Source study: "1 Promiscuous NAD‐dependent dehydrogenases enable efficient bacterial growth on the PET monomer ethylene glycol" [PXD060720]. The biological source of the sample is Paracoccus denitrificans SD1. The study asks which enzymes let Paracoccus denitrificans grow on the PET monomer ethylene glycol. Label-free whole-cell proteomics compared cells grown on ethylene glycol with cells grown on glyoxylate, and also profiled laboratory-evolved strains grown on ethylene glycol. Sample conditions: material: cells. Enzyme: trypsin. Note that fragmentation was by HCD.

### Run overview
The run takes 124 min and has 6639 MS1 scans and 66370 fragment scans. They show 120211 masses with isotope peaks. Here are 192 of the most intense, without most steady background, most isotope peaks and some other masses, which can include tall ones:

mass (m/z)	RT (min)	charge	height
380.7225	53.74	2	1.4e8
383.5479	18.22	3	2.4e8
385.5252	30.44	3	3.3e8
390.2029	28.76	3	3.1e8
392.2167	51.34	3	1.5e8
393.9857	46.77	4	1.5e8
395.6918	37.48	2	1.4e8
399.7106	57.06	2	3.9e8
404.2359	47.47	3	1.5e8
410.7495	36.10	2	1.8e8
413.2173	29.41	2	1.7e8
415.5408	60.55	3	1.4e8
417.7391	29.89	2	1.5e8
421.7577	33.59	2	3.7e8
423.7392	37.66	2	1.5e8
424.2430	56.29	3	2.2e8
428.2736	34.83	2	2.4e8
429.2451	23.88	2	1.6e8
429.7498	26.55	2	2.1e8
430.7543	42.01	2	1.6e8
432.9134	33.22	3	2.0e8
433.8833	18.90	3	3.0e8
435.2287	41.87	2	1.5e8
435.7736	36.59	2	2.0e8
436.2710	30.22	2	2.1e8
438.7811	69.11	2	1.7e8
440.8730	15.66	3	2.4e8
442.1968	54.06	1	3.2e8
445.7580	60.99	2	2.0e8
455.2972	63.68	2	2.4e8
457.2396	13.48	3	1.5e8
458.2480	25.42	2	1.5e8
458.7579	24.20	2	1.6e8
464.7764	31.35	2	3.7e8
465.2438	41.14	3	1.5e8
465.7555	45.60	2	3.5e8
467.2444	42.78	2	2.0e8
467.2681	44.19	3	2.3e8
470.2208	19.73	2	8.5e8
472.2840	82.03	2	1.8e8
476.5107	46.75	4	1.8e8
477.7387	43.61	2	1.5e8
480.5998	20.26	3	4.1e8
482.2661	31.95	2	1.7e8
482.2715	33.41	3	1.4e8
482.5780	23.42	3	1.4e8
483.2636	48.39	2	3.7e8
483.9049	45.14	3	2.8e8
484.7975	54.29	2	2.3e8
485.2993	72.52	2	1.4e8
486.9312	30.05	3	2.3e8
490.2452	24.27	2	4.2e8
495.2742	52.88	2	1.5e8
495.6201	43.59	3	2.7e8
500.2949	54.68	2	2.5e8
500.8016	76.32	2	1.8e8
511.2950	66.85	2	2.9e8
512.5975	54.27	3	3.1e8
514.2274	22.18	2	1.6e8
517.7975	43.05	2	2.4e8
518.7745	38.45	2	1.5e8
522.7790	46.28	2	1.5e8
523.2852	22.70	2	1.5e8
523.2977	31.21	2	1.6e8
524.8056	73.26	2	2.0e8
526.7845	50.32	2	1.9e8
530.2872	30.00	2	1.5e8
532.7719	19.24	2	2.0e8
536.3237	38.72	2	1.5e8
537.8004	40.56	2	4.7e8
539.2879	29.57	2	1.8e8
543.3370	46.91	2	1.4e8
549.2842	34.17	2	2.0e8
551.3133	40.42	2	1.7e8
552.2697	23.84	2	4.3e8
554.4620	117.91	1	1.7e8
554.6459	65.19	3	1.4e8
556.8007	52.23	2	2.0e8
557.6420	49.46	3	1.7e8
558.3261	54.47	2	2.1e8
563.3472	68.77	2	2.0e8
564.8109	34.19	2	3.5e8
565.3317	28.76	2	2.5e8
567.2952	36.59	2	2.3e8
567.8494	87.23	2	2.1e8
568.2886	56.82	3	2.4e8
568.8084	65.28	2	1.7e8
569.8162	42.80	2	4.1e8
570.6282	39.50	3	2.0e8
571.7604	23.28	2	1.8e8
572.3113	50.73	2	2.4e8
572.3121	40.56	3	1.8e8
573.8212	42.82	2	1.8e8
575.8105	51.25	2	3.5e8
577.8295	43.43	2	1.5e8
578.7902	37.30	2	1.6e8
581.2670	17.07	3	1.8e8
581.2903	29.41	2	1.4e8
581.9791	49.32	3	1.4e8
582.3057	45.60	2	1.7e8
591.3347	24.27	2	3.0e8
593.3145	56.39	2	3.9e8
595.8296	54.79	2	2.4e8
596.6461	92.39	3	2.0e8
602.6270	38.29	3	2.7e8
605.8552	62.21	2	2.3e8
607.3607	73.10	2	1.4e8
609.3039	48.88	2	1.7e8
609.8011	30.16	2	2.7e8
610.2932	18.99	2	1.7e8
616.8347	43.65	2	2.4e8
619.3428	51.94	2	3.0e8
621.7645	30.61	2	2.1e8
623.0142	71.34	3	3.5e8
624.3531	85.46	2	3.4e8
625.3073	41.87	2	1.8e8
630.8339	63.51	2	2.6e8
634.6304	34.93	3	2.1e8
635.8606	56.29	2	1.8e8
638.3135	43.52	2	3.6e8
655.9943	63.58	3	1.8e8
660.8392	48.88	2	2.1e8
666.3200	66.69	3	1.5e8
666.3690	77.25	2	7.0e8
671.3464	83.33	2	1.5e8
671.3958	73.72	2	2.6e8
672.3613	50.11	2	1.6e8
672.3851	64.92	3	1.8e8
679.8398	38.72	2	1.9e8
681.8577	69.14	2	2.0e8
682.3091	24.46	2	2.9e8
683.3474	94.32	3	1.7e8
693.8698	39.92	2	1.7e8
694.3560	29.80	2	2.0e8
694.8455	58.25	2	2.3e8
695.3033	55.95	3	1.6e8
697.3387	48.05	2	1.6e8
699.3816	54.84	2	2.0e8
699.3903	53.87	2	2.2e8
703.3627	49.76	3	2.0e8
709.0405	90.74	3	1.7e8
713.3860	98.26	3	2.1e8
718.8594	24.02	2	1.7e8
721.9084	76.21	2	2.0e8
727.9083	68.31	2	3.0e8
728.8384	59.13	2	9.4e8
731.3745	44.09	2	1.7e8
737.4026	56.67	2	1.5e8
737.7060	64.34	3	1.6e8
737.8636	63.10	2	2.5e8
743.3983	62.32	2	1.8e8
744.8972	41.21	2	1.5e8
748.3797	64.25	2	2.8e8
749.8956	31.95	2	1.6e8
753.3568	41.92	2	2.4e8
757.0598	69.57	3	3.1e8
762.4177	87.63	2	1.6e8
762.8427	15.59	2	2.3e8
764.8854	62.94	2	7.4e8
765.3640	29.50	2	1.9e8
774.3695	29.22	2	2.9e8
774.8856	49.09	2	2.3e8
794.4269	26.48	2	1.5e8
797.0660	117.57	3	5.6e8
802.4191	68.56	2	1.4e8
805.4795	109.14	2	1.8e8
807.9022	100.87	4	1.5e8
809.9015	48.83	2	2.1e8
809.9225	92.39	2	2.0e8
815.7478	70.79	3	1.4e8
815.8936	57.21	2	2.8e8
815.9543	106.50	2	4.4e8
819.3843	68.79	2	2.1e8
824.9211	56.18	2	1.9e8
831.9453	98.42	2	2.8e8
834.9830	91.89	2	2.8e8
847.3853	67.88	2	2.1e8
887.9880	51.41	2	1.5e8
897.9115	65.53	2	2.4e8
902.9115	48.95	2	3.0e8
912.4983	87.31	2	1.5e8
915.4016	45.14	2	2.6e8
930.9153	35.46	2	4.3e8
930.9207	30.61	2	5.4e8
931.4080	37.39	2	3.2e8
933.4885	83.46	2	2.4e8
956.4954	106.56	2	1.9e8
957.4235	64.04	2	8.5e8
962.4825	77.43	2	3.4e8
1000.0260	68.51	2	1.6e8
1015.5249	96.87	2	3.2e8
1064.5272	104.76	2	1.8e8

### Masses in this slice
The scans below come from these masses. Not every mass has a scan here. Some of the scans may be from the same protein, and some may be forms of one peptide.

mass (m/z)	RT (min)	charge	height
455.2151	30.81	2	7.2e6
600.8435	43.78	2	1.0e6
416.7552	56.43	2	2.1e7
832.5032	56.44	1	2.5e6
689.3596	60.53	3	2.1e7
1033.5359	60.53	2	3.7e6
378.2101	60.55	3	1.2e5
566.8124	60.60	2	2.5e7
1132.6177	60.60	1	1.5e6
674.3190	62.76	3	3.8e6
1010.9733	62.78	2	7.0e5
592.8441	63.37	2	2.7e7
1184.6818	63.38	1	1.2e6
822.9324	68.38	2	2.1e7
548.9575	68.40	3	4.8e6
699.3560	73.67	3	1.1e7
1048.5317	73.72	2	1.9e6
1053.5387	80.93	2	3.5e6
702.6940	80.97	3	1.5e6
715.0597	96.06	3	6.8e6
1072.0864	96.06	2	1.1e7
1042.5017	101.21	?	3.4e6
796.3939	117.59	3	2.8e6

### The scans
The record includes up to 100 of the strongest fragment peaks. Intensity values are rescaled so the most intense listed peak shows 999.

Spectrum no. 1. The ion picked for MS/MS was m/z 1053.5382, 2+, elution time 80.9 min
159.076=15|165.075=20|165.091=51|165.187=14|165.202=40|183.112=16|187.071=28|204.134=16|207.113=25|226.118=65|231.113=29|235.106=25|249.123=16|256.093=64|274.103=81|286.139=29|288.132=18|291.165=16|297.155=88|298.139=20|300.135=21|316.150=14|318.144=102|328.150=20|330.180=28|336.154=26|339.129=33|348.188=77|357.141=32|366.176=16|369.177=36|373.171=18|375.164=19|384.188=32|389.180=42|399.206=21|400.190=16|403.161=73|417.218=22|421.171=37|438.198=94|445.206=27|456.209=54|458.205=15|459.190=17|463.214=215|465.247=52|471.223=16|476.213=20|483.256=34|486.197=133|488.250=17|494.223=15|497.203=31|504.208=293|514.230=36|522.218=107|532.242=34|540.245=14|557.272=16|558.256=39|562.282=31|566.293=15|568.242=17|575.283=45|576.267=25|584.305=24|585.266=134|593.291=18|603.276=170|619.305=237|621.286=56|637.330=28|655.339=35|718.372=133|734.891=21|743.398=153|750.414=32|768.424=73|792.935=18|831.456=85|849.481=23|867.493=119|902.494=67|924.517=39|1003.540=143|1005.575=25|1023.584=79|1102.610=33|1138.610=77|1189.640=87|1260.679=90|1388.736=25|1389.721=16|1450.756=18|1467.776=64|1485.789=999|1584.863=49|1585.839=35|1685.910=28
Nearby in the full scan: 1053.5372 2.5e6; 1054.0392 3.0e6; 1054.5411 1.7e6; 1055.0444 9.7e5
Putative IDs:
1) DASFTVPQASVTALVGVN(+0.98)GSGK (0.99)
Explained peaks:
159.076 → a2
187.071 → b2
204.134 → y2
207.113 → int. SF-CO
226.118 → int. PQ
231.113 → int. FT-H2O
235.106 → int. SF
249.123 → int. FT
256.093 → b3-H2O
274.103 → b3
291.165 → y3
297.155 → int. PQA
318.144 → int. SFT-H2O
330.180 → y4-H2O
336.154 → int. SFT
348.188 → y4
384.188 → int. PQAS
403.161 → b4-H2O
421.171 → b4
445.206 → y5-H2O
463.214 → y5
483.256 → int. PQASV
494.223 → a5
504.208 → b5-H2O
522.218 → b5
562.282 → y6
584.305 → int. PQASVT
593.291 → a6
603.276 → b6-H2O
619.305 → y7
621.286 → b6
718.372 → y8
734.891 → y16-NH3++
743.398 → y16++
792.935 → y17++
831.456 → y9
902.494 → y10
1003.540 → y11
1102.610 → y12
1189.640 → y13
1260.679 → y14
1388.736 → y15
1467.776 → y16-H2O
1485.789 → y16
1584.863 → y17
1685.910 → y18

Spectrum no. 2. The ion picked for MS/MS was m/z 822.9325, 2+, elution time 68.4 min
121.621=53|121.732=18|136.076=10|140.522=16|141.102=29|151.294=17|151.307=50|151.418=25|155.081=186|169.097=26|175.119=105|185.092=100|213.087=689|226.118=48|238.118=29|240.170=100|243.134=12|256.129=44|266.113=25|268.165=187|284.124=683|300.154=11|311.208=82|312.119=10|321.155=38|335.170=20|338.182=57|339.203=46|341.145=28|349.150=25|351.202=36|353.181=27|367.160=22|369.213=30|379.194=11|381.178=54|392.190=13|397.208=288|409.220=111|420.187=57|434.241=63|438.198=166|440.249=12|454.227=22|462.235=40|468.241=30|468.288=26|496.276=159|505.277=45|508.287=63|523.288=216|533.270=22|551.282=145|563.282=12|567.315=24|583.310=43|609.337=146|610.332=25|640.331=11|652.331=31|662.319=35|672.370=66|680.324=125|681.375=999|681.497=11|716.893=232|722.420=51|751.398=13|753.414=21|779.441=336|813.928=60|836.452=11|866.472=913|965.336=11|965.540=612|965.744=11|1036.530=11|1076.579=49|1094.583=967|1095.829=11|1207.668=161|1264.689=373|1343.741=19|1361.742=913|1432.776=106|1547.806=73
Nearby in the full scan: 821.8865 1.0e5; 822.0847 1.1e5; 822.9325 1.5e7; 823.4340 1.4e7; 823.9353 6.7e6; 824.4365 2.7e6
Putative IDs:
1) PDAPGIEVSGLTVAYR (0.99)
Explained peaks:
136.076 → imm. Y
141.102 → int. AP-CO
155.081 → int. PG
169.097 → int. AP
175.119 → y1
185.092 → a2
213.087 → b2
226.118 → int. APG
243.134 → int. IE
256.129 → a3
266.113 → b3-H2O
268.165 → int. PGI
284.124 → b3
300.154 → int. GIE
321.155 → y2-NH3
338.182 → y2
339.203 → int. APGI
341.145 → int. DAPG
353.181 → a4
381.178 → b4
392.190 → y3-NH3
397.208 → int. PGIE
409.220 → y3
420.187 → b5-H2O
438.198 → b5
496.276 → int. PGIEV
508.287 → y4
523.288 → a6
533.270 → b6-H2O
551.282 → b6
583.310 → int. PGIEVS
609.337 → y5
652.331 → a7
662.319 → b7-H2O
672.370 → y13-H2O++
680.324 → b7
681.375 → y13++
716.893 → y14++
722.420 → y6
779.441 → y7
813.928 → p-H2O++
866.472 → y8
965.540 → y9
1036.530 → b11
1076.579 → y10-H2O
1094.583 → y10
1207.668 → y11
1264.689 → y12
1343.741 → y13-H2O
1361.742 → y13
1432.776 → y14
1547.806 → y15

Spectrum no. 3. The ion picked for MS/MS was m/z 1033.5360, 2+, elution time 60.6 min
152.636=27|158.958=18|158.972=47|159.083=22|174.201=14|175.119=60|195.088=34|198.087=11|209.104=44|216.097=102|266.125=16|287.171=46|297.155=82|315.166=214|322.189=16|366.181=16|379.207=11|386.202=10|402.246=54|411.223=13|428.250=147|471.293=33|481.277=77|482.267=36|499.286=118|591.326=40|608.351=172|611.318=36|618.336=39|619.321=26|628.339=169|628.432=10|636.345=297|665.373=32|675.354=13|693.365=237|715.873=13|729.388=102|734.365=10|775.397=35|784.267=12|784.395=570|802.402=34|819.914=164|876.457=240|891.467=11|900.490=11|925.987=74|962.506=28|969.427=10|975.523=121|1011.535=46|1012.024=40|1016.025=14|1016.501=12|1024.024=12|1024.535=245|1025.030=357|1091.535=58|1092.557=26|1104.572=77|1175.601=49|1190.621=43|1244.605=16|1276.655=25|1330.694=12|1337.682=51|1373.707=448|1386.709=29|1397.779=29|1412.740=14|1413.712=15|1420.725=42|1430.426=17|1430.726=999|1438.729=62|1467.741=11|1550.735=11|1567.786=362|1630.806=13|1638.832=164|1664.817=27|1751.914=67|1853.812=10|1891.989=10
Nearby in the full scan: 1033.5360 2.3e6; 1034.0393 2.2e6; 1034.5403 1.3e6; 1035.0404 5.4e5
Putative IDs:
1) NTVLAHGPTAEVFTPENLR (0.99)
Explained peaks:
175.119 → y1
195.088 → int. HG
198.087 → b2-H2O
209.104 → int. AH
216.097 → b2
266.125 → int. AHG
287.171 → a3
297.155 → b3-H2O
315.166 → b3
322.189 → int. LAH
379.207 → int. LAHG
402.246 → y3
411.223 → b4-NH3
428.250 → b4
471.293 → a5
481.277 → b5-H2O
499.286 → b5
608.351 → a6
611.318 → y5-NH3
618.336 → b6-H2O
619.321 → b6-NH3
628.339 → y5
636.345 → b6
665.373 → a7
675.354 → b7-H2O
693.365 → b7
715.873 → y13++
729.388 → y6
775.397 → y14-H2O++
784.395 → y14++
819.914 → y15++
876.457 → y7
891.467 → b9
925.987 → y17++
962.506 → b10
975.523 → y8
1024.535 → p-H2O++
1025.030 → p-NH3++
1104.572 → y9
1175.601 → y10
1190.621 → b12
1276.655 → y11
1337.682 → b13
1373.707 → y12
1413.712 → y13-NH3
1420.725 → b14-H2O
1430.726 → y13
1438.729 → b14
1567.786 → y14
1638.832 → y15
1664.817 → b16
1751.914 → y16

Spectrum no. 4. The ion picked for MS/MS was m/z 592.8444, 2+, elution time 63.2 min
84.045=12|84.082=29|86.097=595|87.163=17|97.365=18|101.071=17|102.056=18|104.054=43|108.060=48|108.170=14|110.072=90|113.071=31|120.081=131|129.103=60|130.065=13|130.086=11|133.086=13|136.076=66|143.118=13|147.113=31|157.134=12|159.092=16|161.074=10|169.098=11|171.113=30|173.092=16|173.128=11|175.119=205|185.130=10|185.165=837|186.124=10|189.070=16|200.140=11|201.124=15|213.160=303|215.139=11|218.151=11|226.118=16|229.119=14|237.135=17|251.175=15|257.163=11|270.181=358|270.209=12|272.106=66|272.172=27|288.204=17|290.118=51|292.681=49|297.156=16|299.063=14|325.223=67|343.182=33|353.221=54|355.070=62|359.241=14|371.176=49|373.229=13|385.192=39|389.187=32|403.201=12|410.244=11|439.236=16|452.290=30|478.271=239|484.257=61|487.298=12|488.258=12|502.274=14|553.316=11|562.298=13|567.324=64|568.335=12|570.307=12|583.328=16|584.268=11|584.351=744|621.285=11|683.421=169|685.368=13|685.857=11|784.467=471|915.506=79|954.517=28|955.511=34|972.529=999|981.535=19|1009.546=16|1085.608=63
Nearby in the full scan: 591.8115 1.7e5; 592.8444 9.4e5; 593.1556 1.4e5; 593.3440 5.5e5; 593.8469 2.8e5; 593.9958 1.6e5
Putative IDs:
1) VLGMTVPQALR (0.99)
Explained peaks:
84.045 → imm. Q-NH3
86.097 → imm. L/I
101.071 → imm. Q
104.054 → imm. M
143.118 → int. LG-CO
157.134 → int. AL-CO
161.074 → int. GM-CO
171.113 → int. LG
173.128 → int. TV-CO
175.119 → y1
185.130 → int. AL
185.165 → a2
189.070 → int. GM
201.124 → int. TV
213.160 → b2
226.118 → int. PQ
270.181 → b3
272.106 → int. GMT-H2O
288.204 → y2
290.118 → int. GMT
292.681 → y5++
297.156 → int. PQA
359.241 → y3
389.187 → int. GMTV
403.201 → int. LGMT
484.257 → b5-H2O
487.298 → y4
502.274 → b5
567.324 → y5-NH3
583.328 → b6-H2O
584.351 → y5
683.421 → y6
784.467 → y7
915.506 → y8
954.517 → y9-H2O
955.511 → y9-NH3
972.529 → y9
1085.608 → y10

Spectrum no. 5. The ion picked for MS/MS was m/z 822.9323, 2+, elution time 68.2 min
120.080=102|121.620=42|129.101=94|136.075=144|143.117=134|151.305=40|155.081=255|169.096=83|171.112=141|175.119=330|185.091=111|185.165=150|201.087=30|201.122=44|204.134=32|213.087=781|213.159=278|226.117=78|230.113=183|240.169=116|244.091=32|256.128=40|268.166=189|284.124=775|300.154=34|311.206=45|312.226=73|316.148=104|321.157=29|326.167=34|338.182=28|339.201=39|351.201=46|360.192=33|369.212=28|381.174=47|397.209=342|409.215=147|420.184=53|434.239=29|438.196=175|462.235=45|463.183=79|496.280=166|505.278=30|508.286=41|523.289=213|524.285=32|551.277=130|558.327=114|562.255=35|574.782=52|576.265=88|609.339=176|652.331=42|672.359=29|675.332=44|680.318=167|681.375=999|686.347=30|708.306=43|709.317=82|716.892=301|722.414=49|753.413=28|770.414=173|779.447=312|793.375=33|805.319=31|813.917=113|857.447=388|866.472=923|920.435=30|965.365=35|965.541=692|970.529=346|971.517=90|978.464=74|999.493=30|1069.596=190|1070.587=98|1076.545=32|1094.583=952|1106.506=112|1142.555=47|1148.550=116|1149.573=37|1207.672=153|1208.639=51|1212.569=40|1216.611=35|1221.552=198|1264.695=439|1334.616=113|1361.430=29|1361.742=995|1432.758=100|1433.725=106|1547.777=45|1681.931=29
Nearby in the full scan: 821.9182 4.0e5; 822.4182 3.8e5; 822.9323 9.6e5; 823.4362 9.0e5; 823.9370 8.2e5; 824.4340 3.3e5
The same precursor as scan 2 and at about the same time. Recurring here: scan 2's y10, y11, y12, y13, y13++, y14, y14++ and y15.
Putative IDs:
1) PDAPGIEVSGLTVAYR (0.99)
Explained peaks:
136.075 → imm. Y
143.117 → int. GI-CO
155.081 → int. PG
169.096 → int. AP
171.112 → int. GI
175.119 → y1
185.091 → a2
201.122 → int. TV
213.087 → b2
226.117 → int. APG
256.128 → a3
268.166 → int. PGI
284.124 → b3
300.154 → int. GIE
316.148 → int. EVS
321.157 → y2-NH3
338.182 → y2
339.201 → int. APGI
381.174 → b4
397.209 → int. PGIE
409.215 → y3
420.184 → b5-H2O
438.196 → b5
496.280 → int. PGIEV
508.286 → y4
523.289 → a6
551.277 → b6
609.339 → y5
652.331 → a7
672.359 → y13-H2O++
680.318 → b7
681.375 → y13++
716.892 → y14++
722.414 → y6
779.447 → y7
813.917 → p-H2O++
866.472 → y8
965.541 → y9
1094.583 → y10
1207.672 → y11
1264.695 → y12
1361.742 → y13
1432.758 → y14
1547.777 → y15

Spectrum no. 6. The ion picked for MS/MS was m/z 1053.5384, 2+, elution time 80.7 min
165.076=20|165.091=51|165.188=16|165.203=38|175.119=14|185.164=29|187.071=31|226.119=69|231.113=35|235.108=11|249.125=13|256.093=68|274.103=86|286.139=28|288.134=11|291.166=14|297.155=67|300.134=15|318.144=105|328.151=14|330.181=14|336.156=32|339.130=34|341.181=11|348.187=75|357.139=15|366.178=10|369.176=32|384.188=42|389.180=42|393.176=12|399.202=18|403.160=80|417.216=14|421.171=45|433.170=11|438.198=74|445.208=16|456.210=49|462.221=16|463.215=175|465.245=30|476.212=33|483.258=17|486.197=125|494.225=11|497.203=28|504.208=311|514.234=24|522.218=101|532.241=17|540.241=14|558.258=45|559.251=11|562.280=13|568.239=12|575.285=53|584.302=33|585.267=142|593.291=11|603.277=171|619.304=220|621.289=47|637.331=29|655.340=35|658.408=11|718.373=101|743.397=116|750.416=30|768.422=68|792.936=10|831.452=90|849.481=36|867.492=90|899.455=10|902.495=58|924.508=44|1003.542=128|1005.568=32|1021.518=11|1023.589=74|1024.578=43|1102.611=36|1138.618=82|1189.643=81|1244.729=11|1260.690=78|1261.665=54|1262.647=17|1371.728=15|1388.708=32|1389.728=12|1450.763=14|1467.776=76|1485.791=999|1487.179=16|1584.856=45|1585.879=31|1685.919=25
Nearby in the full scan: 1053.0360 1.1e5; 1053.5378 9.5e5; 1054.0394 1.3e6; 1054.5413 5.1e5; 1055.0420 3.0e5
The same precursor as scan 1 and at about the same time. Recurring here: that scan's y12, y13, y14, y16, y16++, y17, y17++ and y18.
Putative IDs:
1) DASFTVPQASVTALVGVN(+0.98)GSGK (0.99)
Explained peaks:
187.071 → b2
226.119 → int. PQ
231.113 → int. FT-H2O
235.108 → int. SF
249.125 → int. FT
256.093 → b3-H2O
274.103 → b3
291.166 → y3
297.155 → int. PQA
318.144 → int. SFT-H2O
330.181 → y4-H2O
336.156 → int. SFT
348.187 → y4
384.188 → int. PQAS
393.176 → a4
403.160 → b4-H2O
421.171 → b4
445.208 → y5-H2O
463.215 → y5
483.258 → int. PQASV
494.225 → a5
504.208 → b5-H2O
522.218 → b5
562.280 → y6
584.302 → int. PQASVT
593.291 → a6
603.277 → b6-H2O
619.304 → y7
621.289 → b6
718.373 → y8
743.397 → y16++
792.936 → y17++
831.452 → y9
902.495 → y10
1003.542 → y11
1102.611 → y12
1189.643 → y13
1260.690 → y14
1388.708 → b14
1467.776 → y16-H2O
1485.791 → y16
1584.856 → y17
1685.919 → y18

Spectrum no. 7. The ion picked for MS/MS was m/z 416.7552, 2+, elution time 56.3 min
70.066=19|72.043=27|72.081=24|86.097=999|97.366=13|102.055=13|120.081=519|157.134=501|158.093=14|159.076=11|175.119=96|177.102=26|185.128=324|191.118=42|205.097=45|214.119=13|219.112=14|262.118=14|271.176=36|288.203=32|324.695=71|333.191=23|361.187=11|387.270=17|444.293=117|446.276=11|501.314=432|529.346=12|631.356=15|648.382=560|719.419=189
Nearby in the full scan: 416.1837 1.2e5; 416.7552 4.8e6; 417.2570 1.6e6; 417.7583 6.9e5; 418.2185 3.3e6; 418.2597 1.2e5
Putative IDs:
1) LAFGGVLR (0.99)
Explained peaks:
72.081 → imm. V
86.097 → imm. L/I
120.081 → imm. F
157.134 → a2
158.093 → y1-NH3
175.119 → y1
177.102 → int. FG-CO
185.128 → b2
191.118 → int. AF-CO
205.097 → int. FG
214.119 → int. GGV
219.112 → int. AF
262.118 → int. FGG
271.176 → y2-NH3
288.203 → y2
324.695 → y6++
361.187 → int. FGGV
387.270 → y3
444.293 → y4
501.314 → y5
631.356 → y6-NH3
648.382 → y6
719.419 → y7

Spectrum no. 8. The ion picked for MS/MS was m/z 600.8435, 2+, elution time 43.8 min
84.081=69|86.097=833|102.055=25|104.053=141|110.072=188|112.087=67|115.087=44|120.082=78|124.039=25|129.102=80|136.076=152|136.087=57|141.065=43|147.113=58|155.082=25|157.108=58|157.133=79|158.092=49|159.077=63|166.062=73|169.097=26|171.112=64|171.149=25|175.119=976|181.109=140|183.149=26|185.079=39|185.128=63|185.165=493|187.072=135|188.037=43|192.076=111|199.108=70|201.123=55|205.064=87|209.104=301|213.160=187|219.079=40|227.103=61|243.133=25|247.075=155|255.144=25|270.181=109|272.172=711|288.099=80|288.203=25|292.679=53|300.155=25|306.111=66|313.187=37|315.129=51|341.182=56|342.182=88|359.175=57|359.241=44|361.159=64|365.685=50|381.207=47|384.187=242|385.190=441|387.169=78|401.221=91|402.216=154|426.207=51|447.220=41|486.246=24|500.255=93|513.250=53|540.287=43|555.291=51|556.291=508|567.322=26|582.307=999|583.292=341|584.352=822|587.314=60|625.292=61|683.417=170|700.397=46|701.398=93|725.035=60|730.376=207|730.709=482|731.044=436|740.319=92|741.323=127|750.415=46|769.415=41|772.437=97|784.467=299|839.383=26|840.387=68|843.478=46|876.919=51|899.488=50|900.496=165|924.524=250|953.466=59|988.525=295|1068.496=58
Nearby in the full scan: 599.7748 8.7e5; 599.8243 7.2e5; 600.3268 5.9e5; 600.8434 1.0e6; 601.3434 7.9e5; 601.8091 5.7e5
Relative to scan 4, this peptide measures about 16.00 Da heavier. Shared peaks include that scan's b3, y1, y2, y3, y5, y5++, y6 and y7. Shifted by that mass: that scan's y9 to 988.525.
Putative IDs:
1) VLGM(+15.99)TVPQALR (0.99)
Explained peaks:
86.097 → imm. L/I
104.053 → imm. M
112.087 → imm. R-NH3
157.108 → y1-H2O
158.092 → y1-NH3
175.119 → y1
185.165 → a2
213.160 → b2
270.181 → b3
288.099 → int. GM(+15.99)T-H2O
288.203 → y2
292.679 → y5++
306.111 → int. GM(+15.99)T
313.187 → int. QAL
359.241 → y3
500.255 → b5-H2O
567.322 → y5-NH3
584.352 → y5
683.417 → y6
784.467 → y7
924.524 → y9-CH4SO
988.525 → y9

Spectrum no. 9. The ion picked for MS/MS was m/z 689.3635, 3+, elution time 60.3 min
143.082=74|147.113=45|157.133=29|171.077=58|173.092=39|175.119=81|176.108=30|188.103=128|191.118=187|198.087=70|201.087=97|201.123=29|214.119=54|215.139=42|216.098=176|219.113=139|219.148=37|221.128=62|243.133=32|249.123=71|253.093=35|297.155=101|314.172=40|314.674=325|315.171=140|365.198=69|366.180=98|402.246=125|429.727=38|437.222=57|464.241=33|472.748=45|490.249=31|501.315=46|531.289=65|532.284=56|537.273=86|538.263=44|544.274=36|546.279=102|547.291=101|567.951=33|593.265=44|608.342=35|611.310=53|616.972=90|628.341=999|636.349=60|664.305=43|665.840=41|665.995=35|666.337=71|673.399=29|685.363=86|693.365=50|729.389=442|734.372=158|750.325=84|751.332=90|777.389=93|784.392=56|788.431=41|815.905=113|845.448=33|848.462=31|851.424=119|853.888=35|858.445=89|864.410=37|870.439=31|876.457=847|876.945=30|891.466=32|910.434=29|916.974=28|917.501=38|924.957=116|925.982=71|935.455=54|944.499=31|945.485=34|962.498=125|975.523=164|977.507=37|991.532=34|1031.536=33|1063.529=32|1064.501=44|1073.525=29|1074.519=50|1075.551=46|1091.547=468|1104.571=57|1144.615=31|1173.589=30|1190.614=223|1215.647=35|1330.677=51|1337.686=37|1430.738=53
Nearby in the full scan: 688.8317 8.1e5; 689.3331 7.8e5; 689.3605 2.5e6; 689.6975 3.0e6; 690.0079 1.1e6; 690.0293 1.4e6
The same neutral mass as scan 3, in a different charge state and at about the same time. The peaks in common include that scan's y5, y6, y7, y8, y9, y13, y14++ and y17++.
Putative IDs:
1) NTVLAHGPTAEVFTPENLR (0.90)
Explained peaks:
173.092 → int. TA
175.119 → y1
188.103 → a2
198.087 → b2-H2O
201.087 → int. AE
201.123 → int. TV
216.098 → b2
221.128 → int. FT-CO
249.123 → int. FT
297.155 → b3-H2O
314.674 → y5++
365.198 → y6++
402.246 → y3
429.727 → y7-H2O++
472.748 → b10-H2O++
531.289 → y4
537.273 → b11-H2O++
544.274 → y9-NH3++
546.279 → b11++
611.310 → y5-NH3
628.341 → y5
636.349 → b6
693.365 → b7
729.389 → y6
784.392 → y14++
858.445 → y7-H2O
876.457 → y7
891.466 → b9
925.982 → y17++
944.499 → b10-H2O
945.485 → b10-NH3
962.498 → b10
975.523 → y8
1073.525 → b11-H2O
1074.519 → b11-NH3
1091.547 → b11
1104.571 → y9
1173.589 → b12-NH3
1190.614 → b12
1337.686 → b13
1430.738 → y13

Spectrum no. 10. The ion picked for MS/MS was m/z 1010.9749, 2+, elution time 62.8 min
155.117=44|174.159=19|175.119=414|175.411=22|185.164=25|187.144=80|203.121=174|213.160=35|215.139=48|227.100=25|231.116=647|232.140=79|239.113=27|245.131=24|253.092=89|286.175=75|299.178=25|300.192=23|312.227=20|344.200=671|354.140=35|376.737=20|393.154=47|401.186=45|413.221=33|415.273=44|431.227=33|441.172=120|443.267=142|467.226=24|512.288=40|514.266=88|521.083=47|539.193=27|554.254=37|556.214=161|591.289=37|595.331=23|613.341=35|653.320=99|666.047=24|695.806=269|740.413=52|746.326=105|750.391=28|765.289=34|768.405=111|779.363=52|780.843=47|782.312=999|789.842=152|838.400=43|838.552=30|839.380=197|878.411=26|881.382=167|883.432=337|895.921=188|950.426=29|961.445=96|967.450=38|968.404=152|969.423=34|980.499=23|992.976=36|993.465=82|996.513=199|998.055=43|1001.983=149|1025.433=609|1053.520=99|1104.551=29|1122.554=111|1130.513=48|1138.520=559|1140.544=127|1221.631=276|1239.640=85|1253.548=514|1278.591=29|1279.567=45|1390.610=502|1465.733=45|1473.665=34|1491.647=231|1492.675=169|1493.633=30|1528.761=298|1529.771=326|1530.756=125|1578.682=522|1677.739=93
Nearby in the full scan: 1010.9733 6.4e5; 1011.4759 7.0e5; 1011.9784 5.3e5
Putative IDs:
1) VMLVSTHDLGSVPEYCDR (0.90)
Explained peaks:
175.119 → y1
185.164 → int. LV-CO
203.121 → a2
213.160 → int. LV
227.100 → int. PE
231.116 → b2
239.113 → int. TH
245.131 → int. ML
253.092 → int. HD
300.192 → int. LVS
344.200 → b3
354.140 → int. THD
393.154 → y3
415.273 → a4
441.172 → int. STHD
443.267 → b4
467.226 → int. THDL
512.288 → b5-H2O
539.193 → y4-NH3
556.214 → y4
613.341 → b6-H2O
695.806 → y12++
740.413 → a7
746.326 → y13++
750.391 → b7-H2O
765.289 → y6-NH3
768.405 → b7
780.843 → y14-H2O++
782.312 → y6
789.842 → y14++
839.380 → y15++
881.382 → y7
883.432 → b8
895.921 → y16++
961.445 → y17++
968.404 → y8
996.513 → b9
1025.433 → y9
1122.554 → b11-H2O
1138.520 → y10
1221.631 → b12-H2O
1239.640 → b12
1253.548 → y11
1390.610 → y12
1465.733 → b14
1491.647 → y13
1578.682 → y14
1677.739 → y15

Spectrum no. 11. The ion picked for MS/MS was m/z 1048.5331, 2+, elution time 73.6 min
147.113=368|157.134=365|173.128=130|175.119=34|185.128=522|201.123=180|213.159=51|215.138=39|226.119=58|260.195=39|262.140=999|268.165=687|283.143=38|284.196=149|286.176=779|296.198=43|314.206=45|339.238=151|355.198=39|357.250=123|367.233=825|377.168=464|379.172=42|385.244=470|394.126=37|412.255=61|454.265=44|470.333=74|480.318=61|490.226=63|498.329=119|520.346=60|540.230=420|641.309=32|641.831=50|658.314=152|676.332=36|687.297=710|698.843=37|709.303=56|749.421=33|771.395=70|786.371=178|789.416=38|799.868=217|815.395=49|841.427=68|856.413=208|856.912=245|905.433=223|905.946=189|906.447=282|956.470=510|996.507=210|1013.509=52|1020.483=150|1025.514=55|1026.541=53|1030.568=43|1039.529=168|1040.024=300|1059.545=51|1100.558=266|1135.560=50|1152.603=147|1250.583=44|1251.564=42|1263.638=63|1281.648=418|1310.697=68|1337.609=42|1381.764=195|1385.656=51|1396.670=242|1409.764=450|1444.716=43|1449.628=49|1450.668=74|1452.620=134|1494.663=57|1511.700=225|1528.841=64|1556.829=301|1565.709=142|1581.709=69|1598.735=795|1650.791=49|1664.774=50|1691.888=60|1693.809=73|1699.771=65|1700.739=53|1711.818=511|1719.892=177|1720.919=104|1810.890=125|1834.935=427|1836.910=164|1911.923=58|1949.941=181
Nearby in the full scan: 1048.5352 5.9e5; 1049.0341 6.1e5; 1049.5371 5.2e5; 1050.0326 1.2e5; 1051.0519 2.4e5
Putative IDs:
1) ALTVLSDDERPLVFYDDK (0.99)
Explained peaks:
147.113 → y1
157.134 → a2
173.128 → int. TV-CO
185.128 → b2
201.123 → int. TV
213.159 → int. VL
215.138 → int. LT
262.140 → y2
268.165 → b3-H2O
286.176 → b3
296.198 → int. LTV-H2O
314.206 → int. LTV
357.250 → a4
367.233 → b4-H2O
377.168 → y3
385.244 → b4
394.126 → int. YDD
470.333 → a5
480.318 → b5-H2O
498.329 → b5
540.230 → y4
687.297 → y5
698.843 → y11++
786.371 → y6
799.868 → y13++
856.413 → y14++
856.912 → y14++ 13C
905.946 → y15++
906.447 → y15++ 13C
956.470 → y16++
996.507 → y8
1039.529 → p-H2O++
1040.024 → p-NH3++
1100.558 → b10
1152.603 → y9
1263.638 → y10-H2O
1281.648 → y10
1310.697 → b12
1381.764 → a13
1396.670 → y11
1409.764 → b13
1494.663 → y12-NH3
1511.700 → y12
1528.841 → a14
1556.829 → b14
1581.709 → y13-NH3
1598.735 → y13
1693.809 → y14-H2O
1711.818 → y14
1719.892 → b15
1810.890 → y15
1834.935 → b16
1911.923 → y16
1949.941 → b17

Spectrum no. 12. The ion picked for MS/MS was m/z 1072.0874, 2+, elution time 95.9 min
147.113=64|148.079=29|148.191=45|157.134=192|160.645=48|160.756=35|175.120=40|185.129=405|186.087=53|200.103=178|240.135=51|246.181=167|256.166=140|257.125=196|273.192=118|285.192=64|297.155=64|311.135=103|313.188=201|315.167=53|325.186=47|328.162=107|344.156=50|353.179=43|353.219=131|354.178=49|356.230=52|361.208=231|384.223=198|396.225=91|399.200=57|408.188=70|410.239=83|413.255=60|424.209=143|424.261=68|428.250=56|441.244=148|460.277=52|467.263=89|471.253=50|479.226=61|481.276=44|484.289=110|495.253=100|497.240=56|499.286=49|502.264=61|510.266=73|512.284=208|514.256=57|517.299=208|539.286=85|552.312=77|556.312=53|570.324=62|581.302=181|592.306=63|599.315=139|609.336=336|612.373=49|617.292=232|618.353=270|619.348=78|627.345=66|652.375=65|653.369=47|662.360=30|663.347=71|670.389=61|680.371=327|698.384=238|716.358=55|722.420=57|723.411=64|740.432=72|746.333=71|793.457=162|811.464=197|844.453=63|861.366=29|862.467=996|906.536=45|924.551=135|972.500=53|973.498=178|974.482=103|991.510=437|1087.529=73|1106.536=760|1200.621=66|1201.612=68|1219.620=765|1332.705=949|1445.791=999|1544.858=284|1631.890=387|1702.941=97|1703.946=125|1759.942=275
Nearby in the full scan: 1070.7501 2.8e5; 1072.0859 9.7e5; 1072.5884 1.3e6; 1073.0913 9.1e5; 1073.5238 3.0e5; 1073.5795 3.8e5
Putative IDs:
1) ALAQGASVILLDEPFTGVDVK (0.99)
Explained peaks:
147.113 → y1
157.134 → a2
185.129 → b2
186.087 → int. QG
200.103 → int. AQ
246.181 → y2
256.166 → b3
257.125 → int. AQG
313.188 → int. LAQ
315.167 → int. GASV
328.162 → int. AQGA
344.156 → int. QGAS
356.230 → a4
361.208 → y3
384.223 → b4
441.244 → b5
460.277 → y4
484.289 → a6
495.253 → b6-NH3
499.286 → y5-H2O
502.264 → int. PFTGV
512.284 → b6
517.299 → y5
581.302 → b7-H2O
599.315 → b7
617.292 → int. PFTGVD
670.389 → a8
680.371 → b8-H2O
698.384 → b8
793.457 → b9-H2O
811.464 → b9
844.453 → y8-H2O
862.467 → y8
906.536 → b10-H2O
924.551 → b10
973.498 → y9-H2O
974.482 → y9-NH3
991.510 → y9
1106.536 → y10
1201.612 → y11-H2O
1219.620 → y11
1332.705 → y12
1445.791 → y13
1544.858 → y14
1631.890 → y15
1702.941 → y16
1703.946 → y16 13C
1759.942 → y17

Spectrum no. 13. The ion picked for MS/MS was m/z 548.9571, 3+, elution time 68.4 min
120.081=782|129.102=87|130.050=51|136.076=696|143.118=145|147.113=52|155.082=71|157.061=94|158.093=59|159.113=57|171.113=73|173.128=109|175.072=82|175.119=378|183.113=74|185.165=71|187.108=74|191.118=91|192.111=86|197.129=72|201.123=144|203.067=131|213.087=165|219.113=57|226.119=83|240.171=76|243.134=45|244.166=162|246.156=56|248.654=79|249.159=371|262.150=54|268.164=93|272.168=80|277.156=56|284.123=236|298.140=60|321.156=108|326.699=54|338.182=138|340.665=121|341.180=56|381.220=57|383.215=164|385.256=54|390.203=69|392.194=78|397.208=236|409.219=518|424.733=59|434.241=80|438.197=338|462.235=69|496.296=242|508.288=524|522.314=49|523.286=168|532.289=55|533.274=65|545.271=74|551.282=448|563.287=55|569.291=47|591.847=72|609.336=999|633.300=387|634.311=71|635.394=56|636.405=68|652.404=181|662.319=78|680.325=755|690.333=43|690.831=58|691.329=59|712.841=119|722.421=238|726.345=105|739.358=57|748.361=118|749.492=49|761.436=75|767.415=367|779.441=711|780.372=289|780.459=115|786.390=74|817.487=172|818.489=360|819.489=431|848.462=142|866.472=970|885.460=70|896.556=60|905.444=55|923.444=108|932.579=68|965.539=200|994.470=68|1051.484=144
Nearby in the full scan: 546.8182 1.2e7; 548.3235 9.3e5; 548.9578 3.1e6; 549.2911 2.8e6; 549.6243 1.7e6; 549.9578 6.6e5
The same neutral mass as scan 5, at another charge and at about the same time. Recurring here: scan 5's y2, y3, y4, y5, y6, y7, y8 and y9.
Putative IDs:
1) PDAPGIEVSGLTVAYR (0.99)
Explained peaks:
136.076 → imm. Y
143.118 → int. GI-CO
155.082 → int. PG
158.093 → y1-NH3
159.113 → int. VS-CO
171.113 → int. GI
173.128 → int. TV-CO
175.119 → y1
183.113 → int. TV-H2O
187.108 → int. VS
201.123 → int. TV
213.087 → b2
226.119 → int. APG
243.134 → int. IE
268.164 → int. PGI
284.123 → b3
321.156 → y2-NH3
338.182 → y2
381.220 → y7-H2O++
392.194 → y3-NH3
397.208 → int. PGIE
409.219 → y3
424.733 → y8-H2O++
438.197 → b5
508.288 → y4
523.286 → a6
533.274 → b6-H2O
551.282 → b6
609.336 → y5
662.319 → b7-H2O
680.325 → b7
722.421 → y6
761.436 → y7-H2O
779.441 → y7
848.462 → y8-H2O
866.472 → y8
905.444 → b10-H2O
923.444 → b10
965.539 → y9

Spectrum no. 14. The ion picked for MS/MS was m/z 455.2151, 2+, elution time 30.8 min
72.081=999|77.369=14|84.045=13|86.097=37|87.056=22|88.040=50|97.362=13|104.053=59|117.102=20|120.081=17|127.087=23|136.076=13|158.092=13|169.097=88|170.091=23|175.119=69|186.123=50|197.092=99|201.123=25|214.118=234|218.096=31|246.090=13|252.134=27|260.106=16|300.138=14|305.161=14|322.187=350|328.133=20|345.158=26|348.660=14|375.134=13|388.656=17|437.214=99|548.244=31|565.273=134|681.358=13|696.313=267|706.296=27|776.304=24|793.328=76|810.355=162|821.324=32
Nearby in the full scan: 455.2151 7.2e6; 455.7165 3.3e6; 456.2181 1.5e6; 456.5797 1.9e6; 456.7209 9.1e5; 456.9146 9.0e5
Putative IDs:
1) VNMQDFR (0.99)
Explained peaks:
72.081 → imm. V
84.045 → imm. Q-NH3
87.056 → imm. N
88.040 → imm. D
104.053 → imm. M
120.081 → imm. F
158.092 → y1-NH3
175.119 → y1
186.123 → a2
197.092 → b2-NH3
214.118 → b2
218.096 → int. NM-CO
246.090 → int. NM
260.106 → int. MQ
305.161 → y2-NH3
322.187 → y2
328.133 → b3-NH3
345.158 → b3
348.660 → y5++
375.134 → int. MQD
437.214 → y3
548.244 → y4-NH3
565.273 → y4
696.313 → y5
793.328 → y6-NH3
810.355 → y6

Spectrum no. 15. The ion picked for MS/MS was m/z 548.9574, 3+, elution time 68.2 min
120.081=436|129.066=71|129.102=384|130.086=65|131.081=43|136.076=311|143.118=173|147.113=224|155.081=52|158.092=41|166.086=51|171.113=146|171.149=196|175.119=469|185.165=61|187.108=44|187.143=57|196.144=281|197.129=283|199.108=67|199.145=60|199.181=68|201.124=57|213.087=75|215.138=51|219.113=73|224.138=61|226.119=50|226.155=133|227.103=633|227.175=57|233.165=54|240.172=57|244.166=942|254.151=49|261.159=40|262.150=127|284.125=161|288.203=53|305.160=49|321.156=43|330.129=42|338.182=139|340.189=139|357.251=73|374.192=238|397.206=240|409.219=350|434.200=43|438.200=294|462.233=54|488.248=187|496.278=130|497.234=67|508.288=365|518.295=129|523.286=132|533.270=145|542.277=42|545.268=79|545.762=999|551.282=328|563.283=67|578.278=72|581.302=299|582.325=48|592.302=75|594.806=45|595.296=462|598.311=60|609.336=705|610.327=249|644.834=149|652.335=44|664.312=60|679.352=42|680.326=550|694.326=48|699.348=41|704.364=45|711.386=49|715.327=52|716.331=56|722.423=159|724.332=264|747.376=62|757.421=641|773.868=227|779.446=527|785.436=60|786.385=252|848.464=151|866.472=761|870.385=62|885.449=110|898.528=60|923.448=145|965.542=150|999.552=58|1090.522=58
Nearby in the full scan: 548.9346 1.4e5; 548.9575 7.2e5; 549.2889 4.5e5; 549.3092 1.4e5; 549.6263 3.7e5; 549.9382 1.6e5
The same neutral mass as scan 2, in a different charge state and at about the same time. Recurring here: that scan's y2, y3, y4, y5, y6, y7, y8 and y9.
Putative IDs:
1) PDAPGIEVSGLTVAYR (0.99)
Explained peaks:
136.076 → imm. Y
158.092 → y1-NH3
175.119 → y1
213.087 → b2
226.119 → int. APG
284.125 → b3
321.156 → y2-NH3
338.182 → y2
397.206 → int. PGIE
409.219 → y3
438.200 → b5
496.278 → int. PGIEV
508.288 → y4
523.286 → a6
533.270 → b6-H2O
551.282 → b6
609.336 → y5
652.335 → a7
680.326 → b7
722.423 → y6
779.446 → y7
848.464 → y8-H2O
866.472 → y8
923.448 → b10
965.542 → y9

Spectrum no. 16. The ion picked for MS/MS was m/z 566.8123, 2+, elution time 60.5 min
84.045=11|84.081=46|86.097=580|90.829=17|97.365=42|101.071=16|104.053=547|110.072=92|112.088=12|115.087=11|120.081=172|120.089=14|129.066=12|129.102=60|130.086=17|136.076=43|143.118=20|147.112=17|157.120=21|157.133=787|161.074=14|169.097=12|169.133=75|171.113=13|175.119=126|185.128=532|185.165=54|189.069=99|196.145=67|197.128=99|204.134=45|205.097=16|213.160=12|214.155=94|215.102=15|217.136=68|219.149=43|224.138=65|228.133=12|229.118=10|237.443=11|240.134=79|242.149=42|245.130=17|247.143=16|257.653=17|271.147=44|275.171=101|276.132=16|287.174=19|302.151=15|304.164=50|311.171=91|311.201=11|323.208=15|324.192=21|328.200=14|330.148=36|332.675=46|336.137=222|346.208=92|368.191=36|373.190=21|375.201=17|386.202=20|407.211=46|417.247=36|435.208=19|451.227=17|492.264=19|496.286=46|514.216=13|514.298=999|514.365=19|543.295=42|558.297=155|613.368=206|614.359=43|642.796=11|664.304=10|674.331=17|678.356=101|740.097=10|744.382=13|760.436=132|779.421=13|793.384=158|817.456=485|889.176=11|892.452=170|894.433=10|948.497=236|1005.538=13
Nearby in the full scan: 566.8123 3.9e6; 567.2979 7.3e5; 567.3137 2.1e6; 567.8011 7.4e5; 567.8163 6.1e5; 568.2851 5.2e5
Putative IDs:
1) ALMGFVPAAAGK (0.99)
Explained peaks:
84.081 → imm. K-NH3
86.097 → imm. L/I
101.071 → int. AG-CO
104.053 → imm. M
120.081 → imm. F
129.066 → int. AG
129.102 → y1-H2O
130.086 → y1-NH3
147.112 → y1
157.133 → a2
161.074 → int. MG-CO
169.097 → int. PA
169.133 → int. VP-CO
185.128 → b2
189.069 → int. MG
197.128 → int. VP
204.134 → y2
205.097 → int. GF
217.136 → int. LM-CO
219.149 → int. FV-CO
240.134 → int. PAA
245.130 → int. LM
247.143 → int. FV
257.653 → y6++
275.171 → y3
302.151 → int. LMG
311.171 → int. PAAA
328.200 → y4-H2O
336.137 → int. MGF
346.208 → y4
368.191 → int. PAAAG
373.190 → b4
417.247 → y5
435.208 → int. MGFV
514.298 → y6
558.297 → p-NH3++
613.368 → y7
760.436 → y8
817.456 → y9
948.497 → y10
Further peaks fit a co-eluting peptide: QLVDLNFER, charge 2, m/z 567.30; its peaks: y1 175.119, b2 242.149, y2 304.164, y3 451.227, y5 678.356, y6 793.384, y7 892.452, y8 1005.538

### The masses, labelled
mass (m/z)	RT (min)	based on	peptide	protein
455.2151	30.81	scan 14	VNMQDFR	ABC transporter related protein (A1B1G9)
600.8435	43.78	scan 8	VLGM(+15.99)TVPQALR	ABC transporter related protein (A1B1G9)
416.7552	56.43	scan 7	LAFGGVLR	ABC transporter related protein (A1B1G9)
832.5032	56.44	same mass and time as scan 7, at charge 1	LAFGGVLR	ABC transporter related protein (A1B1G9)
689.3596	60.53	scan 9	NTVLAHGPTAEVFTPENLR	ABC transporter related protein (A1B1G9)
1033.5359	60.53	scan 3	NTVLAHGPTAEVFTPENLR	ABC transporter related protein (A1B1G9)
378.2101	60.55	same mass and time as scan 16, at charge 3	ALMGFVPAAAGK	ABC transporter related protein (A1B1G9)
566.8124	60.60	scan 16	ALMGFVPAAAGK	ABC transporter related protein (A1B1G9)
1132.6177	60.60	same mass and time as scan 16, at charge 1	ALMGFVPAAAGK	ABC transporter related protein (A1B1G9)
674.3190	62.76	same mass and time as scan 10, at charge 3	VMLVSTHDLGSVPEYCDR	ABC transporter related protein (A1B1G9)
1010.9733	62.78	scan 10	VMLVSTHDLGSVPEYCDR	ABC transporter related protein (A1B1G9)
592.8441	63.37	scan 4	VLGMTVPQALR	ABC transporter related protein (A1B1G9)
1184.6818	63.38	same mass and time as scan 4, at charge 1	VLGMTVPQALR	ABC transporter related protein (A1B1G9)
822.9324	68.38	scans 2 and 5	PDAPGIEVSGLTVAYR	ABC transporter related protein (A1B1G9)
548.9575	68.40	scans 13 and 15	PDAPGIEVSGLTVAYR	ABC transporter related protein (A1B1G9)
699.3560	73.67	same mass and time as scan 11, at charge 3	ALTVLSDDERPLVFYDDK	ABC transporter related protein (A1B1G9)
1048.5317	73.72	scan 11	ALTVLSDDERPLVFYDDK	ABC transporter related protein (A1B1G9)
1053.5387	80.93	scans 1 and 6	DASFTVPQASVTALVGVN(+0.98)GSGK	ABC transporter related protein (A1B1G9)
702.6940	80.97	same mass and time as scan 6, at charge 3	DASFTVPQASVTALVGVN(+0.98)GSGK	ABC transporter related protein (A1B1G9)
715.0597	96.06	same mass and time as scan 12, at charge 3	ALAQGASVILLDEPFTGVDVK	ABC transporter related protein (A1B1G9)
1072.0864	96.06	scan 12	ALAQGASVILLDEPFTGVDVK	ABC transporter related protein (A1B1G9)
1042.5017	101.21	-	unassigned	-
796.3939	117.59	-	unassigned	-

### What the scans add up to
- Scans 1, 2, 3, 4, 5, 6, 7, 8, 9, 10, 11, 12, 13, 14, 15 and 16: 10 peptides of ABC transporter related protein (Pden_1258, A1B1G9). These scans cover residues 2-17, 25-46, 52-63, 66-76, 130-136, 156-176, 194-211, 217-243 and 260-277 of its 289 residues.